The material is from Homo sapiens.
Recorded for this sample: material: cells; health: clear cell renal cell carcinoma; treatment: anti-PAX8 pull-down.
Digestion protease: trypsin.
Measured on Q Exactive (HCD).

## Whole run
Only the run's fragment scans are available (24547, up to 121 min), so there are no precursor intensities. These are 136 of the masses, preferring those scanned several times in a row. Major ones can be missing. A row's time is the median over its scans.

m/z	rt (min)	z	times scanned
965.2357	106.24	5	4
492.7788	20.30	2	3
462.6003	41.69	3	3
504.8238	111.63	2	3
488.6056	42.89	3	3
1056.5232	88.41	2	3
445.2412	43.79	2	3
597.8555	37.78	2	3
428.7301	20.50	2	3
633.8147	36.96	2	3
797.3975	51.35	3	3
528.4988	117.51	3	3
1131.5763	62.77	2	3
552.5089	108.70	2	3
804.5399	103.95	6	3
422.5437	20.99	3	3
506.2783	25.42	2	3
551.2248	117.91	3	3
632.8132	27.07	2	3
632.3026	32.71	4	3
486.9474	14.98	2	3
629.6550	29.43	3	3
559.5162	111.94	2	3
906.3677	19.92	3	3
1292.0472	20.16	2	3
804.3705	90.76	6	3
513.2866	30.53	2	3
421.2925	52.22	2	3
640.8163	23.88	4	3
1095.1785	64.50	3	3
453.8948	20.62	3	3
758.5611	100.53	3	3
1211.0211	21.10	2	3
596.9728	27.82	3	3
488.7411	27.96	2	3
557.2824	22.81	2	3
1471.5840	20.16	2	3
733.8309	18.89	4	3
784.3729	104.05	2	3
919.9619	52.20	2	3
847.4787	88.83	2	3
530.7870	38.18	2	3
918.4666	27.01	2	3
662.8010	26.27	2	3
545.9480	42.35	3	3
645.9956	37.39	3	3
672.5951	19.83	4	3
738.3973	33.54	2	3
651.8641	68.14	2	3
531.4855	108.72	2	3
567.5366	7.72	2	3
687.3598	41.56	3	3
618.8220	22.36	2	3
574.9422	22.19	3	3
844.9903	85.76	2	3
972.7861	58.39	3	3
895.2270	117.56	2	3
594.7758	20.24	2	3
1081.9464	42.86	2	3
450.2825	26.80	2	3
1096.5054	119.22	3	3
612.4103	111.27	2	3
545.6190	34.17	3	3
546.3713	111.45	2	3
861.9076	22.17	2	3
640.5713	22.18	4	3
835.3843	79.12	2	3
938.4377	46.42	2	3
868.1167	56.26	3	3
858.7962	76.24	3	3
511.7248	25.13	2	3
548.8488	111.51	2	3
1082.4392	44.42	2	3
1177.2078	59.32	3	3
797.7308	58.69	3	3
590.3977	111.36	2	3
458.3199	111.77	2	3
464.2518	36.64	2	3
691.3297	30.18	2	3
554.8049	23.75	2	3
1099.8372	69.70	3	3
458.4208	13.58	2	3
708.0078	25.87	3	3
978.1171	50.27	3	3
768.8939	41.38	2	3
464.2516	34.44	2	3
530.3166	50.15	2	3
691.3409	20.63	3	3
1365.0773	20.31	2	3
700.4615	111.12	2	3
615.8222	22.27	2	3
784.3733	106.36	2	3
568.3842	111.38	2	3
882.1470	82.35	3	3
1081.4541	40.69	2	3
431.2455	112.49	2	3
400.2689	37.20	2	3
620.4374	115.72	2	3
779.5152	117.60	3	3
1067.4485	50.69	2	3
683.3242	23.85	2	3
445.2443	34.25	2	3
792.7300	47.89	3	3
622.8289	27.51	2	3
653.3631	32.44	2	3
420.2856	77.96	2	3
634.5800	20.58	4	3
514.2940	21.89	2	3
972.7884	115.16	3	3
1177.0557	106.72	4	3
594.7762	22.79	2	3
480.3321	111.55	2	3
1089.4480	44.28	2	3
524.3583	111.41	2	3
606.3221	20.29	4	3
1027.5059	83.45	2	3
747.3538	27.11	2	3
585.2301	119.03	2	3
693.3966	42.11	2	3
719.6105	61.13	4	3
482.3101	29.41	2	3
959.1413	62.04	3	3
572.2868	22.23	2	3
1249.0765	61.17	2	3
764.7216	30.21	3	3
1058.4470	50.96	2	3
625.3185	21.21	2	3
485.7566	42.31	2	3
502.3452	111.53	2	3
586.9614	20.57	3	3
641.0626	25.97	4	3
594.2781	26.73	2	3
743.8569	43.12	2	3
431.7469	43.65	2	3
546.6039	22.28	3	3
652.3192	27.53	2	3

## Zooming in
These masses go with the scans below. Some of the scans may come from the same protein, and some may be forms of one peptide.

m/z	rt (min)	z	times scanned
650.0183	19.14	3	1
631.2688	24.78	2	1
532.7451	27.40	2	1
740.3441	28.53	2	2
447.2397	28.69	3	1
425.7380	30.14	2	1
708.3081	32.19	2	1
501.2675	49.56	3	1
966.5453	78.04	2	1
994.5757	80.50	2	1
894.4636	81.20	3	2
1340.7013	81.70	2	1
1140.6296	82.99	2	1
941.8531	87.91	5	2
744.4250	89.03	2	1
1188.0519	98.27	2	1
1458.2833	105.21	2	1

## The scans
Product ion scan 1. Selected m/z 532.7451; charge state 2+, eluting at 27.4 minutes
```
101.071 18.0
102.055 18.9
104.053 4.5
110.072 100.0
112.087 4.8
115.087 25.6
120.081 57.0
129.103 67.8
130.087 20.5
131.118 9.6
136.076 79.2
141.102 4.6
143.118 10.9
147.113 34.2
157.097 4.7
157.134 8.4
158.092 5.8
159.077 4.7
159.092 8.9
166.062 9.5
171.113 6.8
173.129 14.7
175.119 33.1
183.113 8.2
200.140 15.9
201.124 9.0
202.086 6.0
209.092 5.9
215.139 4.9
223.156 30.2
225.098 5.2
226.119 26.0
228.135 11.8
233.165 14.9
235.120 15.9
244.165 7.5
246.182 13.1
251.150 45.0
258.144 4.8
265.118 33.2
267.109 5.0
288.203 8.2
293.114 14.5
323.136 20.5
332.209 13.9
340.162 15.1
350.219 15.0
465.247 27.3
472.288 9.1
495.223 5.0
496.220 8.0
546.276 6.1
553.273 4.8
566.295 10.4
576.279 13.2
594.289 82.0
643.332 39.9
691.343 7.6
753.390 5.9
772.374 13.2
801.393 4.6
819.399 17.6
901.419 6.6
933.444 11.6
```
Leading candidate: YEEPNAWR
Conf.: confident
Peak identities: imm Y = 136.076, y5 = 643.332, a2 = 265.118, y1 = 175.119, imm E = 102.055, b2 = 293.114, y6 = 772.374, imm W = 159.092, y7 = 901.419, y4 = 546.276, y1-NH3 = 158.092, imm R-NH3 = 112.087

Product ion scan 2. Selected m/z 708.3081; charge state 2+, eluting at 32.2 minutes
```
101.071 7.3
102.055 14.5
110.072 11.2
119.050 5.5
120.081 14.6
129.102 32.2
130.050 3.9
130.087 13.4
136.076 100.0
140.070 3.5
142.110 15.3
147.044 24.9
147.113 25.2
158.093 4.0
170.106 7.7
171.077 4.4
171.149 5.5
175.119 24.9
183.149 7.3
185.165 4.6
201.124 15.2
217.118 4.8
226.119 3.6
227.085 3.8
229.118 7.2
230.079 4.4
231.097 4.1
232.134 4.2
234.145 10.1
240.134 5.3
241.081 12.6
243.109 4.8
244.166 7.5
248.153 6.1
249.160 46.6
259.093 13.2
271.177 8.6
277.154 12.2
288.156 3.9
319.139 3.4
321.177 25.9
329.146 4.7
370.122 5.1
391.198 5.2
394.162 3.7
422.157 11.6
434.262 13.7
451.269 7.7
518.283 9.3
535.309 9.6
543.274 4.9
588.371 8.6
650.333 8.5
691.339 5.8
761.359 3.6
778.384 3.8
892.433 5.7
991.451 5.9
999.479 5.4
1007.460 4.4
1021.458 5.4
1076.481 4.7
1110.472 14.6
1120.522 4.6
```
Leading candidate: no confident match

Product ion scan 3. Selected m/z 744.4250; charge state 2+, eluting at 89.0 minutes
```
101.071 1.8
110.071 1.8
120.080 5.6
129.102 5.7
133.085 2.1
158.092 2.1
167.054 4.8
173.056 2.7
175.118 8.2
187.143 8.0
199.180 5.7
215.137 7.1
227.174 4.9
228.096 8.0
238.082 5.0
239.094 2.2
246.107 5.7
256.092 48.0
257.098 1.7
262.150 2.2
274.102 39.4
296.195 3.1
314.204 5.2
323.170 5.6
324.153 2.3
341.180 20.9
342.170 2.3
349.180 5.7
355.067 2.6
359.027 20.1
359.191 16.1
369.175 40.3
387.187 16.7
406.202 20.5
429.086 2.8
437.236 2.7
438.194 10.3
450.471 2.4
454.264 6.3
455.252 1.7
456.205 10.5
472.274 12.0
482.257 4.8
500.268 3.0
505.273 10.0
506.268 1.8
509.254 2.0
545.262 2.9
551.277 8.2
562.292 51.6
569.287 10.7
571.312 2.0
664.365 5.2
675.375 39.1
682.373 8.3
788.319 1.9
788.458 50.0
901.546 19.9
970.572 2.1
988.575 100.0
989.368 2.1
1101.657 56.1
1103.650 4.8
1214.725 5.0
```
Leading candidate: no reliable match

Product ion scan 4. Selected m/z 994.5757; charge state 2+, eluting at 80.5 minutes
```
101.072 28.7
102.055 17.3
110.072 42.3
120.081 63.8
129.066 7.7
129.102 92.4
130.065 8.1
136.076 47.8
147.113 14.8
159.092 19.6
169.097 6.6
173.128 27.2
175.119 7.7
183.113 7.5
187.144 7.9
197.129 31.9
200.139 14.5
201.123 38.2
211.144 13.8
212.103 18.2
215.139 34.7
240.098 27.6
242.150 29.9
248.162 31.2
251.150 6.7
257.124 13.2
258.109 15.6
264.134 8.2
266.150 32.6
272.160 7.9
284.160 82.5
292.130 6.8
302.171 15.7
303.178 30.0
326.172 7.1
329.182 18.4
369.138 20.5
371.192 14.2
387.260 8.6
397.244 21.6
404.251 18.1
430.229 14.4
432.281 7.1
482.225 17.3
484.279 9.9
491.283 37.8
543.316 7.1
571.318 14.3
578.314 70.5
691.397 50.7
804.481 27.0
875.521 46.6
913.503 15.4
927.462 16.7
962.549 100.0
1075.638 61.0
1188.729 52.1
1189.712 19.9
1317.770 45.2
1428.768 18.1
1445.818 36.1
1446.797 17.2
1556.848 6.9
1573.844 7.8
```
Leading candidate: LTSLQQELLSALLSSGVTK
Conf.: confident
Peak identities: y10 = 962.549, y1-H2O = 129.102, b3-H2O = 284.160, y6 = 578.314, y11 = 1075.638, y12 = 1188.729, y7 = 691.397, y9 = 875.521, y13 = 1317.770, int SL = 201.123, y5 = 491.283, y14 = 1445.818, b2 = 215.139, b2-H2O = 197.129, y2 = 248.162, int LQ = 242.150, imm Q = 101.072, int QE-H2O = 240.098, int SL-CO = 173.128, y8 = 804.481, b4-H2O = 397.244, int SLQ = 329.182, y4 = 404.251, imm E = 102.055, b3 = 302.171, int QE = 258.109, b8 = 913.503, y1 = 147.113, int TSLQ = 430.229, int QEL = 371.192, int QQ = 257.124, int QELL = 484.279, int LSA = 272.160, a2 = 187.144, int SL-H2O = 183.113, b5 = 543.316, y15-NH3 = 1556.848

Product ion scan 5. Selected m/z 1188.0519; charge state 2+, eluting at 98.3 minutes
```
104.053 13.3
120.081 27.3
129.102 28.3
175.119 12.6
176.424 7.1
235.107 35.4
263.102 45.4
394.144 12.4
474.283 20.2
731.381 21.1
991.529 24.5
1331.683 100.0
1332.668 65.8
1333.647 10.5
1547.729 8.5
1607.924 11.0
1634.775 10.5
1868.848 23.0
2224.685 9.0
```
Leading candidate: DFMLSFSTDPQDFIQEWLR
Conf.: confident
Peak identities: y10 = 1331.683, b2 = 263.102, a2 = 235.107, imm F = 120.081, y7 = 991.529, y15 = 1868.848, y5 = 731.381, y3 = 474.283, imm M = 104.053, y1 = 175.119, b3 = 394.144, y13 = 1634.775, y12 = 1547.729

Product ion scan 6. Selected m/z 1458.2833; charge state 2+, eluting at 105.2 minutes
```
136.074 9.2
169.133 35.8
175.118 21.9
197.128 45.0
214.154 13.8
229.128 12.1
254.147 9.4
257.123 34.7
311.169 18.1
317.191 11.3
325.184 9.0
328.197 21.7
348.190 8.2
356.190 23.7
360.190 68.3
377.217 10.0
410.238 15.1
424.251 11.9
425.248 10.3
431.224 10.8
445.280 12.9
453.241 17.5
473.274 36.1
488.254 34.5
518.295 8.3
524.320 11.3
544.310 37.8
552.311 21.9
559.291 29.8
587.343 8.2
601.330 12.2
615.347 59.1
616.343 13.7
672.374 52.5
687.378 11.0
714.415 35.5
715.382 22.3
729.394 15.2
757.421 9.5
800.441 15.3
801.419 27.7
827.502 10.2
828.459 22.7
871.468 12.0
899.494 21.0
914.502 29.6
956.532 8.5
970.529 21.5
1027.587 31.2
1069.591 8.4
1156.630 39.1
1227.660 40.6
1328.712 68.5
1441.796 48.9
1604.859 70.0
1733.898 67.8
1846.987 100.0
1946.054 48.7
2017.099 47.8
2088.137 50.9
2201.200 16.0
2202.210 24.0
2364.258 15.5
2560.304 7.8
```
Leading candidate: none found

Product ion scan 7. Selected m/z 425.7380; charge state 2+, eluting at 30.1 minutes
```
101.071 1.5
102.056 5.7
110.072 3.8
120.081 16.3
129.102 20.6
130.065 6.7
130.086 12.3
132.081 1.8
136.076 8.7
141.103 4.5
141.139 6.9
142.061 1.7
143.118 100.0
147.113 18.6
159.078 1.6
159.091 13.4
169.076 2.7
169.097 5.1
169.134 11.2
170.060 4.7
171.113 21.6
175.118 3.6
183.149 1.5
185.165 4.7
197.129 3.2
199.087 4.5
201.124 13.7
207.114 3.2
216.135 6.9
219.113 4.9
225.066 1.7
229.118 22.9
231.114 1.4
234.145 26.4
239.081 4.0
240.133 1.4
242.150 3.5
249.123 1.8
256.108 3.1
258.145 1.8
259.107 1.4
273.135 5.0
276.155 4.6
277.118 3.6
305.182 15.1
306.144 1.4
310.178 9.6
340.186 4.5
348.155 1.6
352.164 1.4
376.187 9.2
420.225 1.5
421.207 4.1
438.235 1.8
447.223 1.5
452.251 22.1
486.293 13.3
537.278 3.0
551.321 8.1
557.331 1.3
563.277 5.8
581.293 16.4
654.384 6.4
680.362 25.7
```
Leading candidate: GIVEFASK
Conf.: probable
Lower-ranked matches: LGEIQYK - unlikely
More than one sequence is compatible with the scan.
Peak identities under the best match: a2 = 143.118, y2 = 234.145, y6 = 680.362, int VE = 229.118, y4 = 452.251, b2 = 171.113, y1-H2O = 129.102, y1 = 147.113, y5 = 581.293, imm F = 120.081, y3 = 305.182, int VE-CO = 201.124, y1-NH3 = 130.086, int VEF = 376.187, y2-H2O = 216.135, y5-H2O = 563.277, imm E = 102.056, int FA = 219.113, int EF = 277.118, int EF-CO = 249.123, int EFA = 348.155, int AS = 159.078, int VEFA = 447.223, int FAS = 306.144, int EF-H2O = 259.107

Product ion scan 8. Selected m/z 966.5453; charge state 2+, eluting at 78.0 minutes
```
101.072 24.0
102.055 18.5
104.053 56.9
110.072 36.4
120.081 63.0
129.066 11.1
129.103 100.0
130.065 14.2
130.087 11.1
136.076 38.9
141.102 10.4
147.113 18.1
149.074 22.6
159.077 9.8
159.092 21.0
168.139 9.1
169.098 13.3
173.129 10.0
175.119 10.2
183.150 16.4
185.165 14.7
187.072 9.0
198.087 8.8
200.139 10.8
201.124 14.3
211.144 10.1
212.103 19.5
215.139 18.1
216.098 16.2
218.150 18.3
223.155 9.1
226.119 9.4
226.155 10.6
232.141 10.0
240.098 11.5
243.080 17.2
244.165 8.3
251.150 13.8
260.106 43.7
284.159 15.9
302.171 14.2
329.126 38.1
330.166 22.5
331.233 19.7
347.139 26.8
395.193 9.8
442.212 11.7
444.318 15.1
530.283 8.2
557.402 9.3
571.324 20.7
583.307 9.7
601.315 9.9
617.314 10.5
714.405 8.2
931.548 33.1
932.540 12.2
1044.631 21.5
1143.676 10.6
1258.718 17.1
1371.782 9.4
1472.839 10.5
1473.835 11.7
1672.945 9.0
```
Leading candidate: MQSLTLDVLGTSELLLAK
Conf.: confident
Peak identities: y1-H2O = 129.103, imm M = 104.053, b2 = 260.106, b3-H2O = 329.126, y9 = 931.548, b3 = 347.139, imm Q = 101.072, int TLD = 330.166, y10 = 1044.631, y3 = 331.233, imm E = 102.055, y2 = 218.150, y1 = 147.113, b2-NH3 = 243.080, y12 = 1258.718, int SLT-H2O = 284.159, y4 = 444.318, y2-NH3 = 201.124, int SLT = 302.171, y14 isotope = 1473.835, b4-H2O = 442.212, y1-NH3 = 130.087, y2-H2O = 200.139, y14 = 1472.839, y5 = 557.402

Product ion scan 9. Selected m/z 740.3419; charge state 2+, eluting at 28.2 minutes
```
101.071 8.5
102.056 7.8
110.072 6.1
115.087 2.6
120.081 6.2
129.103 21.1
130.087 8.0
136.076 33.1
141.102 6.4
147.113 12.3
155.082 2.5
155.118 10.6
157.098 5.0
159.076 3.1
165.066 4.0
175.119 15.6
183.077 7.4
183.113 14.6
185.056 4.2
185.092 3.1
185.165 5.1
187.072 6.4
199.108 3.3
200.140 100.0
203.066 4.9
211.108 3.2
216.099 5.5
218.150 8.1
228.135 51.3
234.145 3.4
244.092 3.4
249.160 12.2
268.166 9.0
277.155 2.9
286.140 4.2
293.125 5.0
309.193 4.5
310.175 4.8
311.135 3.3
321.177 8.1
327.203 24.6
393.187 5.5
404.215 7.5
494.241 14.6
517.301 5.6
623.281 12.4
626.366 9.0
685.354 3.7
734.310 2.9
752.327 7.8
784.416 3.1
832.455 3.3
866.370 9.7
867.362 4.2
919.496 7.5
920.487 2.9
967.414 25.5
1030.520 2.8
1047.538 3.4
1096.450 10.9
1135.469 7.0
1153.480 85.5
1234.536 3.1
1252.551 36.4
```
Leading candidate: NLVGETNEETSMR
Conf.: confident
Peak identities: a2 = 200.140, y10 = 1153.480, b2 = 228.135, y11 = 1252.551, y8 = 967.414, b3 = 327.203, int VG-CO = 129.103, y1 = 175.119, y4 = 494.241, y5 = 623.281, y9 = 1096.450, y7 = 866.370, y6 = 752.327, imm E = 102.056, y10-H2O = 1135.469, int GE = 187.072, int TN = 216.099, int VG = 157.098, b3-NH3 = 310.175, b3-H2O = 309.193, int VGE = 286.140, int NE = 244.092, b2-NH3 = 211.108, y11-H2O = 1234.536, int GE-CO = 159.076, y6-H2O = 734.310

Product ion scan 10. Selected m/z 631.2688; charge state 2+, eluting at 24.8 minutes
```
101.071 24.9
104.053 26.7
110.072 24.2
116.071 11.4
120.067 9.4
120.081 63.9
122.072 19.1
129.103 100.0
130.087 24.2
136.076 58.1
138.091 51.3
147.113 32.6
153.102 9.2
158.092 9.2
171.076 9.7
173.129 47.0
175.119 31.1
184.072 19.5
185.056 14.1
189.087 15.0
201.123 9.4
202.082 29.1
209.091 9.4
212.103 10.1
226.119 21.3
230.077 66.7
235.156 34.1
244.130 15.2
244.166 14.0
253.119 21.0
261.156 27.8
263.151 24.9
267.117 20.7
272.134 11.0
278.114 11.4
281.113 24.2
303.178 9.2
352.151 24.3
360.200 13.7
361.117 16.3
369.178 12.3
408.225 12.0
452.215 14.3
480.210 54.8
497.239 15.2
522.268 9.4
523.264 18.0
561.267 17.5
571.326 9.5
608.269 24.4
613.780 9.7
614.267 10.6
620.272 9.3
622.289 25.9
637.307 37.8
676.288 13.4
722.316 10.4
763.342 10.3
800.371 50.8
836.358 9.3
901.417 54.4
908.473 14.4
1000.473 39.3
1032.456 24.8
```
Leading candidate: NDMTYNYANR
Conf.: confident
Peak identities: b2 = 230.077, imm Y = 136.076, y7 = 901.417, y6 = 800.371, y5 = 637.307, y1 = 175.119, a2 = 202.082, imm M = 104.053, y8 = 1032.456, y4 = 523.264, b3 = 361.117, y3 = 360.200, y2-NH3 = 272.134, y1-NH3 = 158.092

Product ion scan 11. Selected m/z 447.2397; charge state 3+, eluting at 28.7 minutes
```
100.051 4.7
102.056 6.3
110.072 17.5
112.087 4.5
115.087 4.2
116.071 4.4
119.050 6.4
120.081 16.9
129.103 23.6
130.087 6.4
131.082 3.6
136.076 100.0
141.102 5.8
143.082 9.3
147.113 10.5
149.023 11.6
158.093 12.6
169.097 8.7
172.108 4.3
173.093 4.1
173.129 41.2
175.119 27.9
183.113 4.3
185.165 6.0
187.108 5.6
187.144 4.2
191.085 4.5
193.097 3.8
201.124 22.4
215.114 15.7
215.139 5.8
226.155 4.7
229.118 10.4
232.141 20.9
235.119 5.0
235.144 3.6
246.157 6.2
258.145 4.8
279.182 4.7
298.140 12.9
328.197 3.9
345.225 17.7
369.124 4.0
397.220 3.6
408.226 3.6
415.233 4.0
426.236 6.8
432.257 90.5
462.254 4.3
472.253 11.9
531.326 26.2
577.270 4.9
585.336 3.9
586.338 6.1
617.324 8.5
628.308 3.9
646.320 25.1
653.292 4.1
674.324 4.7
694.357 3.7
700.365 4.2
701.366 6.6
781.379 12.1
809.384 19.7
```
Leading candidate: KPAEYGYVSLGR
Conf.: confident
Peak identities: imm Y = 136.076, y4 = 432.257, int SL-CO = 173.129, y1 = 175.119, y5 = 531.326, b6 = 646.320, int SL = 201.124, y2 = 232.141, b7 = 809.384, y3 = 345.225, y2-NH3 = 215.114, int PAE = 298.140, y1-NH3 = 158.093, int PA = 169.097, b4 = 426.236, imm E = 102.056, int PA-CO = 141.102, int VS = 187.108, int SLG = 258.145, b2 = 226.155, b3-H2O = 279.182, imm R-NH3 = 112.087, int SL-H2O = 183.113, y4-NH3 = 415.233, y3-NH3 = 328.197, b6-H2O = 628.308, b4-H2O = 408.226

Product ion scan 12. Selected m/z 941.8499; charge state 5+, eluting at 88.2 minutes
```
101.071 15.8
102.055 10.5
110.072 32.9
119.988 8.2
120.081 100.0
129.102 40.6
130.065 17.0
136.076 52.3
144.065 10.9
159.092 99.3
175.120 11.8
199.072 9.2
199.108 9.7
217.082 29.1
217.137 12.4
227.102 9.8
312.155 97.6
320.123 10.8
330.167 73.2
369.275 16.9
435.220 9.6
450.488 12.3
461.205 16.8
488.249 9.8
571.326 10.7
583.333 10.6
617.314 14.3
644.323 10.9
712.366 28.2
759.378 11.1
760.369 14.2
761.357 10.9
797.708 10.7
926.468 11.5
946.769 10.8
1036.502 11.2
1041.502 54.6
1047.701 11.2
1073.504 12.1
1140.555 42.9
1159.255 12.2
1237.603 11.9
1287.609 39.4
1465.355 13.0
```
Leading candidate: no reliable match

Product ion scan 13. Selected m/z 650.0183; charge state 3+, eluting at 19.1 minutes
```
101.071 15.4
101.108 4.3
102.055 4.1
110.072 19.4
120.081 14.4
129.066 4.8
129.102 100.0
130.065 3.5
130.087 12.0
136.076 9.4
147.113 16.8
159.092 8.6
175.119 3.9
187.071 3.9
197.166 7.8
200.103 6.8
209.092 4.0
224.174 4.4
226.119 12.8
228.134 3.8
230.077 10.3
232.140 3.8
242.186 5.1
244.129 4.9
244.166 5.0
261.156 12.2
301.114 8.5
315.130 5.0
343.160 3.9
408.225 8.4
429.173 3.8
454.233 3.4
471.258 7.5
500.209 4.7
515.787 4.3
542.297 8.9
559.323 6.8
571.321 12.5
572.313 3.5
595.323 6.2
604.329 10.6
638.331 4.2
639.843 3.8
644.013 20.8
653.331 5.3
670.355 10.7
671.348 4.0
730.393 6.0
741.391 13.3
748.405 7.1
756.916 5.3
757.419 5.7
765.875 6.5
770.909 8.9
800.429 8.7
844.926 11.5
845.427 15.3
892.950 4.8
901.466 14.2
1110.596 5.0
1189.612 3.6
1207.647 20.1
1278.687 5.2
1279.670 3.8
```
Leading candidate: not identified

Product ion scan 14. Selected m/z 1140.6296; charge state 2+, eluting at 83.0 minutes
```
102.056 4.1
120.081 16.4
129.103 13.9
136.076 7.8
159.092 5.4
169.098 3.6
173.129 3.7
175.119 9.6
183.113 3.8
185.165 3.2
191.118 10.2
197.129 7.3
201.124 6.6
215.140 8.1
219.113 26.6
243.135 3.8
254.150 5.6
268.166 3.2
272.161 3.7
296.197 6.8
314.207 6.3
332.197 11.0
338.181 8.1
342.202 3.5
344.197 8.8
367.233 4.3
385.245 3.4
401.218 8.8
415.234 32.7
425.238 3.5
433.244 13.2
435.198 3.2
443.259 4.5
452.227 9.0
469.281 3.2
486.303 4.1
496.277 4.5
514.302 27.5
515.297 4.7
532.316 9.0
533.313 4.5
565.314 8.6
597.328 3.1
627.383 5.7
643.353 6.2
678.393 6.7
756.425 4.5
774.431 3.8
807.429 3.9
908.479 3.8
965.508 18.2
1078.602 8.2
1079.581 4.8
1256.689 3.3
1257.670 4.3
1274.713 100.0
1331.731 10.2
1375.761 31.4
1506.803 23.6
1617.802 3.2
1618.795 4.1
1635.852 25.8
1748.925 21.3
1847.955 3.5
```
Leading candidate: AFITVLEMTPVLGTEIINYR
Conf.: probable
Peak identities: y11 = 1274.713, b4-H2O = 415.234, y12 = 1375.761, b5-H2O = 514.302, b2 = 219.113, y14 = 1635.852, y13 = 1506.803, y15 = 1748.925, y8 = 965.508, imm F = 120.081, b4 = 433.244, b3 = 332.197, a2 = 191.118, y1 = 175.119, y3 = 452.227, b5 = 532.316, y4 = 565.314, y9 = 1078.602, int IT = 215.140, y2 = 338.181, imm Y = 136.076, int PV = 197.129, int ITV-H2O = 296.197, y5 = 678.393, int TV = 201.124, int ITV = 314.207, b6-H2O = 627.383, int LGT-H2O = 254.150, b7-H2O = 756.425, int PVLG = 367.233, y11-NH3 = 1257.670, imm E = 102.056, y14-NH3 = 1618.795, y6 = 807.429, b7 = 774.431, int TV-H2O = 183.113, int LE = 243.135, y7 = 908.479, int LGT = 272.161, int TV-CO = 173.129, int VLE = 342.202, y11-H2O = 1256.689, y3-NH3 = 435.198, int PVLGTE = 597.328

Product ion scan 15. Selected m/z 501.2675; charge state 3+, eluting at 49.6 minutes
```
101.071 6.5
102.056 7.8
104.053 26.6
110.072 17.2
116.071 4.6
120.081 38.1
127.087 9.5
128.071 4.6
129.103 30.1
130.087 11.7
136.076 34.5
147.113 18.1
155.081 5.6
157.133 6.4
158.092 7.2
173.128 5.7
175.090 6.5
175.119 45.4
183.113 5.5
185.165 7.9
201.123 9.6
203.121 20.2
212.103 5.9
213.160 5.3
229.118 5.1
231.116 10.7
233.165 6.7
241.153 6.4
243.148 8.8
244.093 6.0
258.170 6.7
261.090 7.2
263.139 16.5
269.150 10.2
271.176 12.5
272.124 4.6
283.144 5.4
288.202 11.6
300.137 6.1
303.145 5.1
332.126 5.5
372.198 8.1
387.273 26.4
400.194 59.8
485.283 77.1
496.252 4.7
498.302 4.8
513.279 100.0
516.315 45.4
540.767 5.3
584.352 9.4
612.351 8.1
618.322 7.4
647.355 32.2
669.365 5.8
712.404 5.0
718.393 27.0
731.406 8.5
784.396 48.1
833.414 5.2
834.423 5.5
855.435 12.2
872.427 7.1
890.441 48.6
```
Leading candidate: RENIVGDAMEVLR
Conf.: confident
Peak identities: b4 = 513.279, a4 = 485.283, b3 = 400.194, y8 = 890.441, b7 = 784.396, y1 = 175.119, y4 = 516.315, y5 = 647.355, y6 = 718.393, imm M = 104.053, y3 = 387.273, y2-NH3 = 271.176, b8 = 855.435, y2 = 288.202, int EV-CO = 201.123, a5 = 584.352, b5 = 612.351, a3 = 372.198, int IV-CO = 185.165, imm E = 102.056, y1-NH3 = 158.092, int ME = 261.090, y8-H2O = 872.427, int EN = 244.093, b6 = 669.365, y7 isotope = 834.423, int AME = 332.126, int IV = 213.160, y7 = 833.414, int EV = 229.118, y4-H2O = 498.302, b4-NH3 = 496.252, int VGD = 272.124

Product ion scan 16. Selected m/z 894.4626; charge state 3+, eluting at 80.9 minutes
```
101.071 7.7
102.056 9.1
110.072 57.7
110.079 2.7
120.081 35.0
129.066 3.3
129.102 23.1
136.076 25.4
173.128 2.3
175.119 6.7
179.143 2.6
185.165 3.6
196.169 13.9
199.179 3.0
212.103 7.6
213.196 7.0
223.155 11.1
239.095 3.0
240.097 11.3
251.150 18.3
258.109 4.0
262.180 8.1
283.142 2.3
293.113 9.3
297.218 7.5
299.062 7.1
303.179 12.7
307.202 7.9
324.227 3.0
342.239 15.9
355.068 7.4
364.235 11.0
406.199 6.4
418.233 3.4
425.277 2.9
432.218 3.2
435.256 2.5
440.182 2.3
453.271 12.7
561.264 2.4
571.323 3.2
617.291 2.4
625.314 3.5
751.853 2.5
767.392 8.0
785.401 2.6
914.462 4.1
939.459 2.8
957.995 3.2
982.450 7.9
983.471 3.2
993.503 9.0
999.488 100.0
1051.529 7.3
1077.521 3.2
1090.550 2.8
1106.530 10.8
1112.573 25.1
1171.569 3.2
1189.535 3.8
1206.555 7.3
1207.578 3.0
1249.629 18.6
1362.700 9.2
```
Leading candidate: TLQGHSVIRSATN(+0.98)TTLPHMLMSQR as its M+1 isotope
Conf.: possible
Lower-ranked matches: TLQ(+0.98)GHSVIRSATNTTLPHMLMSQR as its M+1 isotope - unlikely; TLQGHSVIRSATNTTLPHMLMSQR as its M+2 isotope - unlikely
Either deamidation, or the instrument picked a heavier isotope.
Peak identities under the best match: y8 = 999.488, imm H = 110.072, y9 = 1112.573, y2 = 303.179, y8-NH3 = 982.450, imm Q = 101.071, y1 = 175.119, y16-NH3²⁺ = 914.462

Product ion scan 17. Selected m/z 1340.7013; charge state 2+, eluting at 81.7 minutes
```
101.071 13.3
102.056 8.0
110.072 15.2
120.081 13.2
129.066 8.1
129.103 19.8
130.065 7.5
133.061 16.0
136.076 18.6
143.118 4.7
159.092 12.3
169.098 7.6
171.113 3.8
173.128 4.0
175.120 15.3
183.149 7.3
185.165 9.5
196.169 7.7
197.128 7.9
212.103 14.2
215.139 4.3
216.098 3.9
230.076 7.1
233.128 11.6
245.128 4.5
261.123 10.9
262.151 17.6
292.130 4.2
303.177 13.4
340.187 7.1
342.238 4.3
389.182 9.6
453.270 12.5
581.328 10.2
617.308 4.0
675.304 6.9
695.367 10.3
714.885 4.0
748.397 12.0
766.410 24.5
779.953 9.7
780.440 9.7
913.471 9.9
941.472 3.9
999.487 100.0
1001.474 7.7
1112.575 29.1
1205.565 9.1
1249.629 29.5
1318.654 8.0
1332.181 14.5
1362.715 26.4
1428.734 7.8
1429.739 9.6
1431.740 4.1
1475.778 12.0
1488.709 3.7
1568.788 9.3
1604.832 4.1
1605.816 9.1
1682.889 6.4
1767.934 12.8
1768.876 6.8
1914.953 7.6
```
Leading candidate: TLQGHSVIRSATNTTLPHMLMSQR as its M+1 isotope
Conf.: probable
Peak identities: y8 = 999.487, y9 = 1112.575, y1 = 175.120, imm H = 110.072, y2 = 303.177, imm Q = 101.071, y16-H2O²⁺ = 913.471, y12 isotope = 1429.739, b2-H2O = 197.128, y12 = 1428.734, b2 = 215.139, y5-NH3 = 617.308

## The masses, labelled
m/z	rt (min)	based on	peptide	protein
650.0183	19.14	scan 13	not assigned	-
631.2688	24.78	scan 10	NDMTYNYANR	ARID1A
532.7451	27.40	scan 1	YEEPNAWR	DHX8
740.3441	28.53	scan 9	NLVGETNEETSMR	DHX8
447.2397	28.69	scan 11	KPAEYGYVSLGR	CEBPB
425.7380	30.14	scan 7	GIVEFASK	-
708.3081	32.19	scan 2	not assigned	-
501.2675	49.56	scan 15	RENIVGDAMEVLR	HERC4
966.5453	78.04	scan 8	MQSLTLDVLGTSELLLAK	ASAP2
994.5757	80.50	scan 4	LTSLQQELLSALLSSGVTK	HNF1B
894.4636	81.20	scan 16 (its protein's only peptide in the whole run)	TLQGHSVIRSATN(+0.98)TTLPHMLMSQR as its M+1 isotope (only a guess)	GATAD2B, if the peptide is right (rests on one peptide)
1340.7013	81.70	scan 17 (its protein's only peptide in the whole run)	TLQGHSVIRSATNTTLPHMLMSQR as its M+1 isotope	GATAD2B (rests on one peptide)
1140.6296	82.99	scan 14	AFITVLEMTPVLGTEIINYR	GPHN
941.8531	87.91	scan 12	not assigned	-
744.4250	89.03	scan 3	not assigned	-
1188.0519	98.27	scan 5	DFMLSFSTDPQDFIQEWLR	SMARCD2
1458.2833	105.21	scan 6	not assigned	-

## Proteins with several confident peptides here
- Scans 1 and 9: 2 peptides of ATP-dependent RNA helicase DHX8 (DHX8, Q14562). These scans cover residues 353-365 and 1205-1212 of its 1220 residues.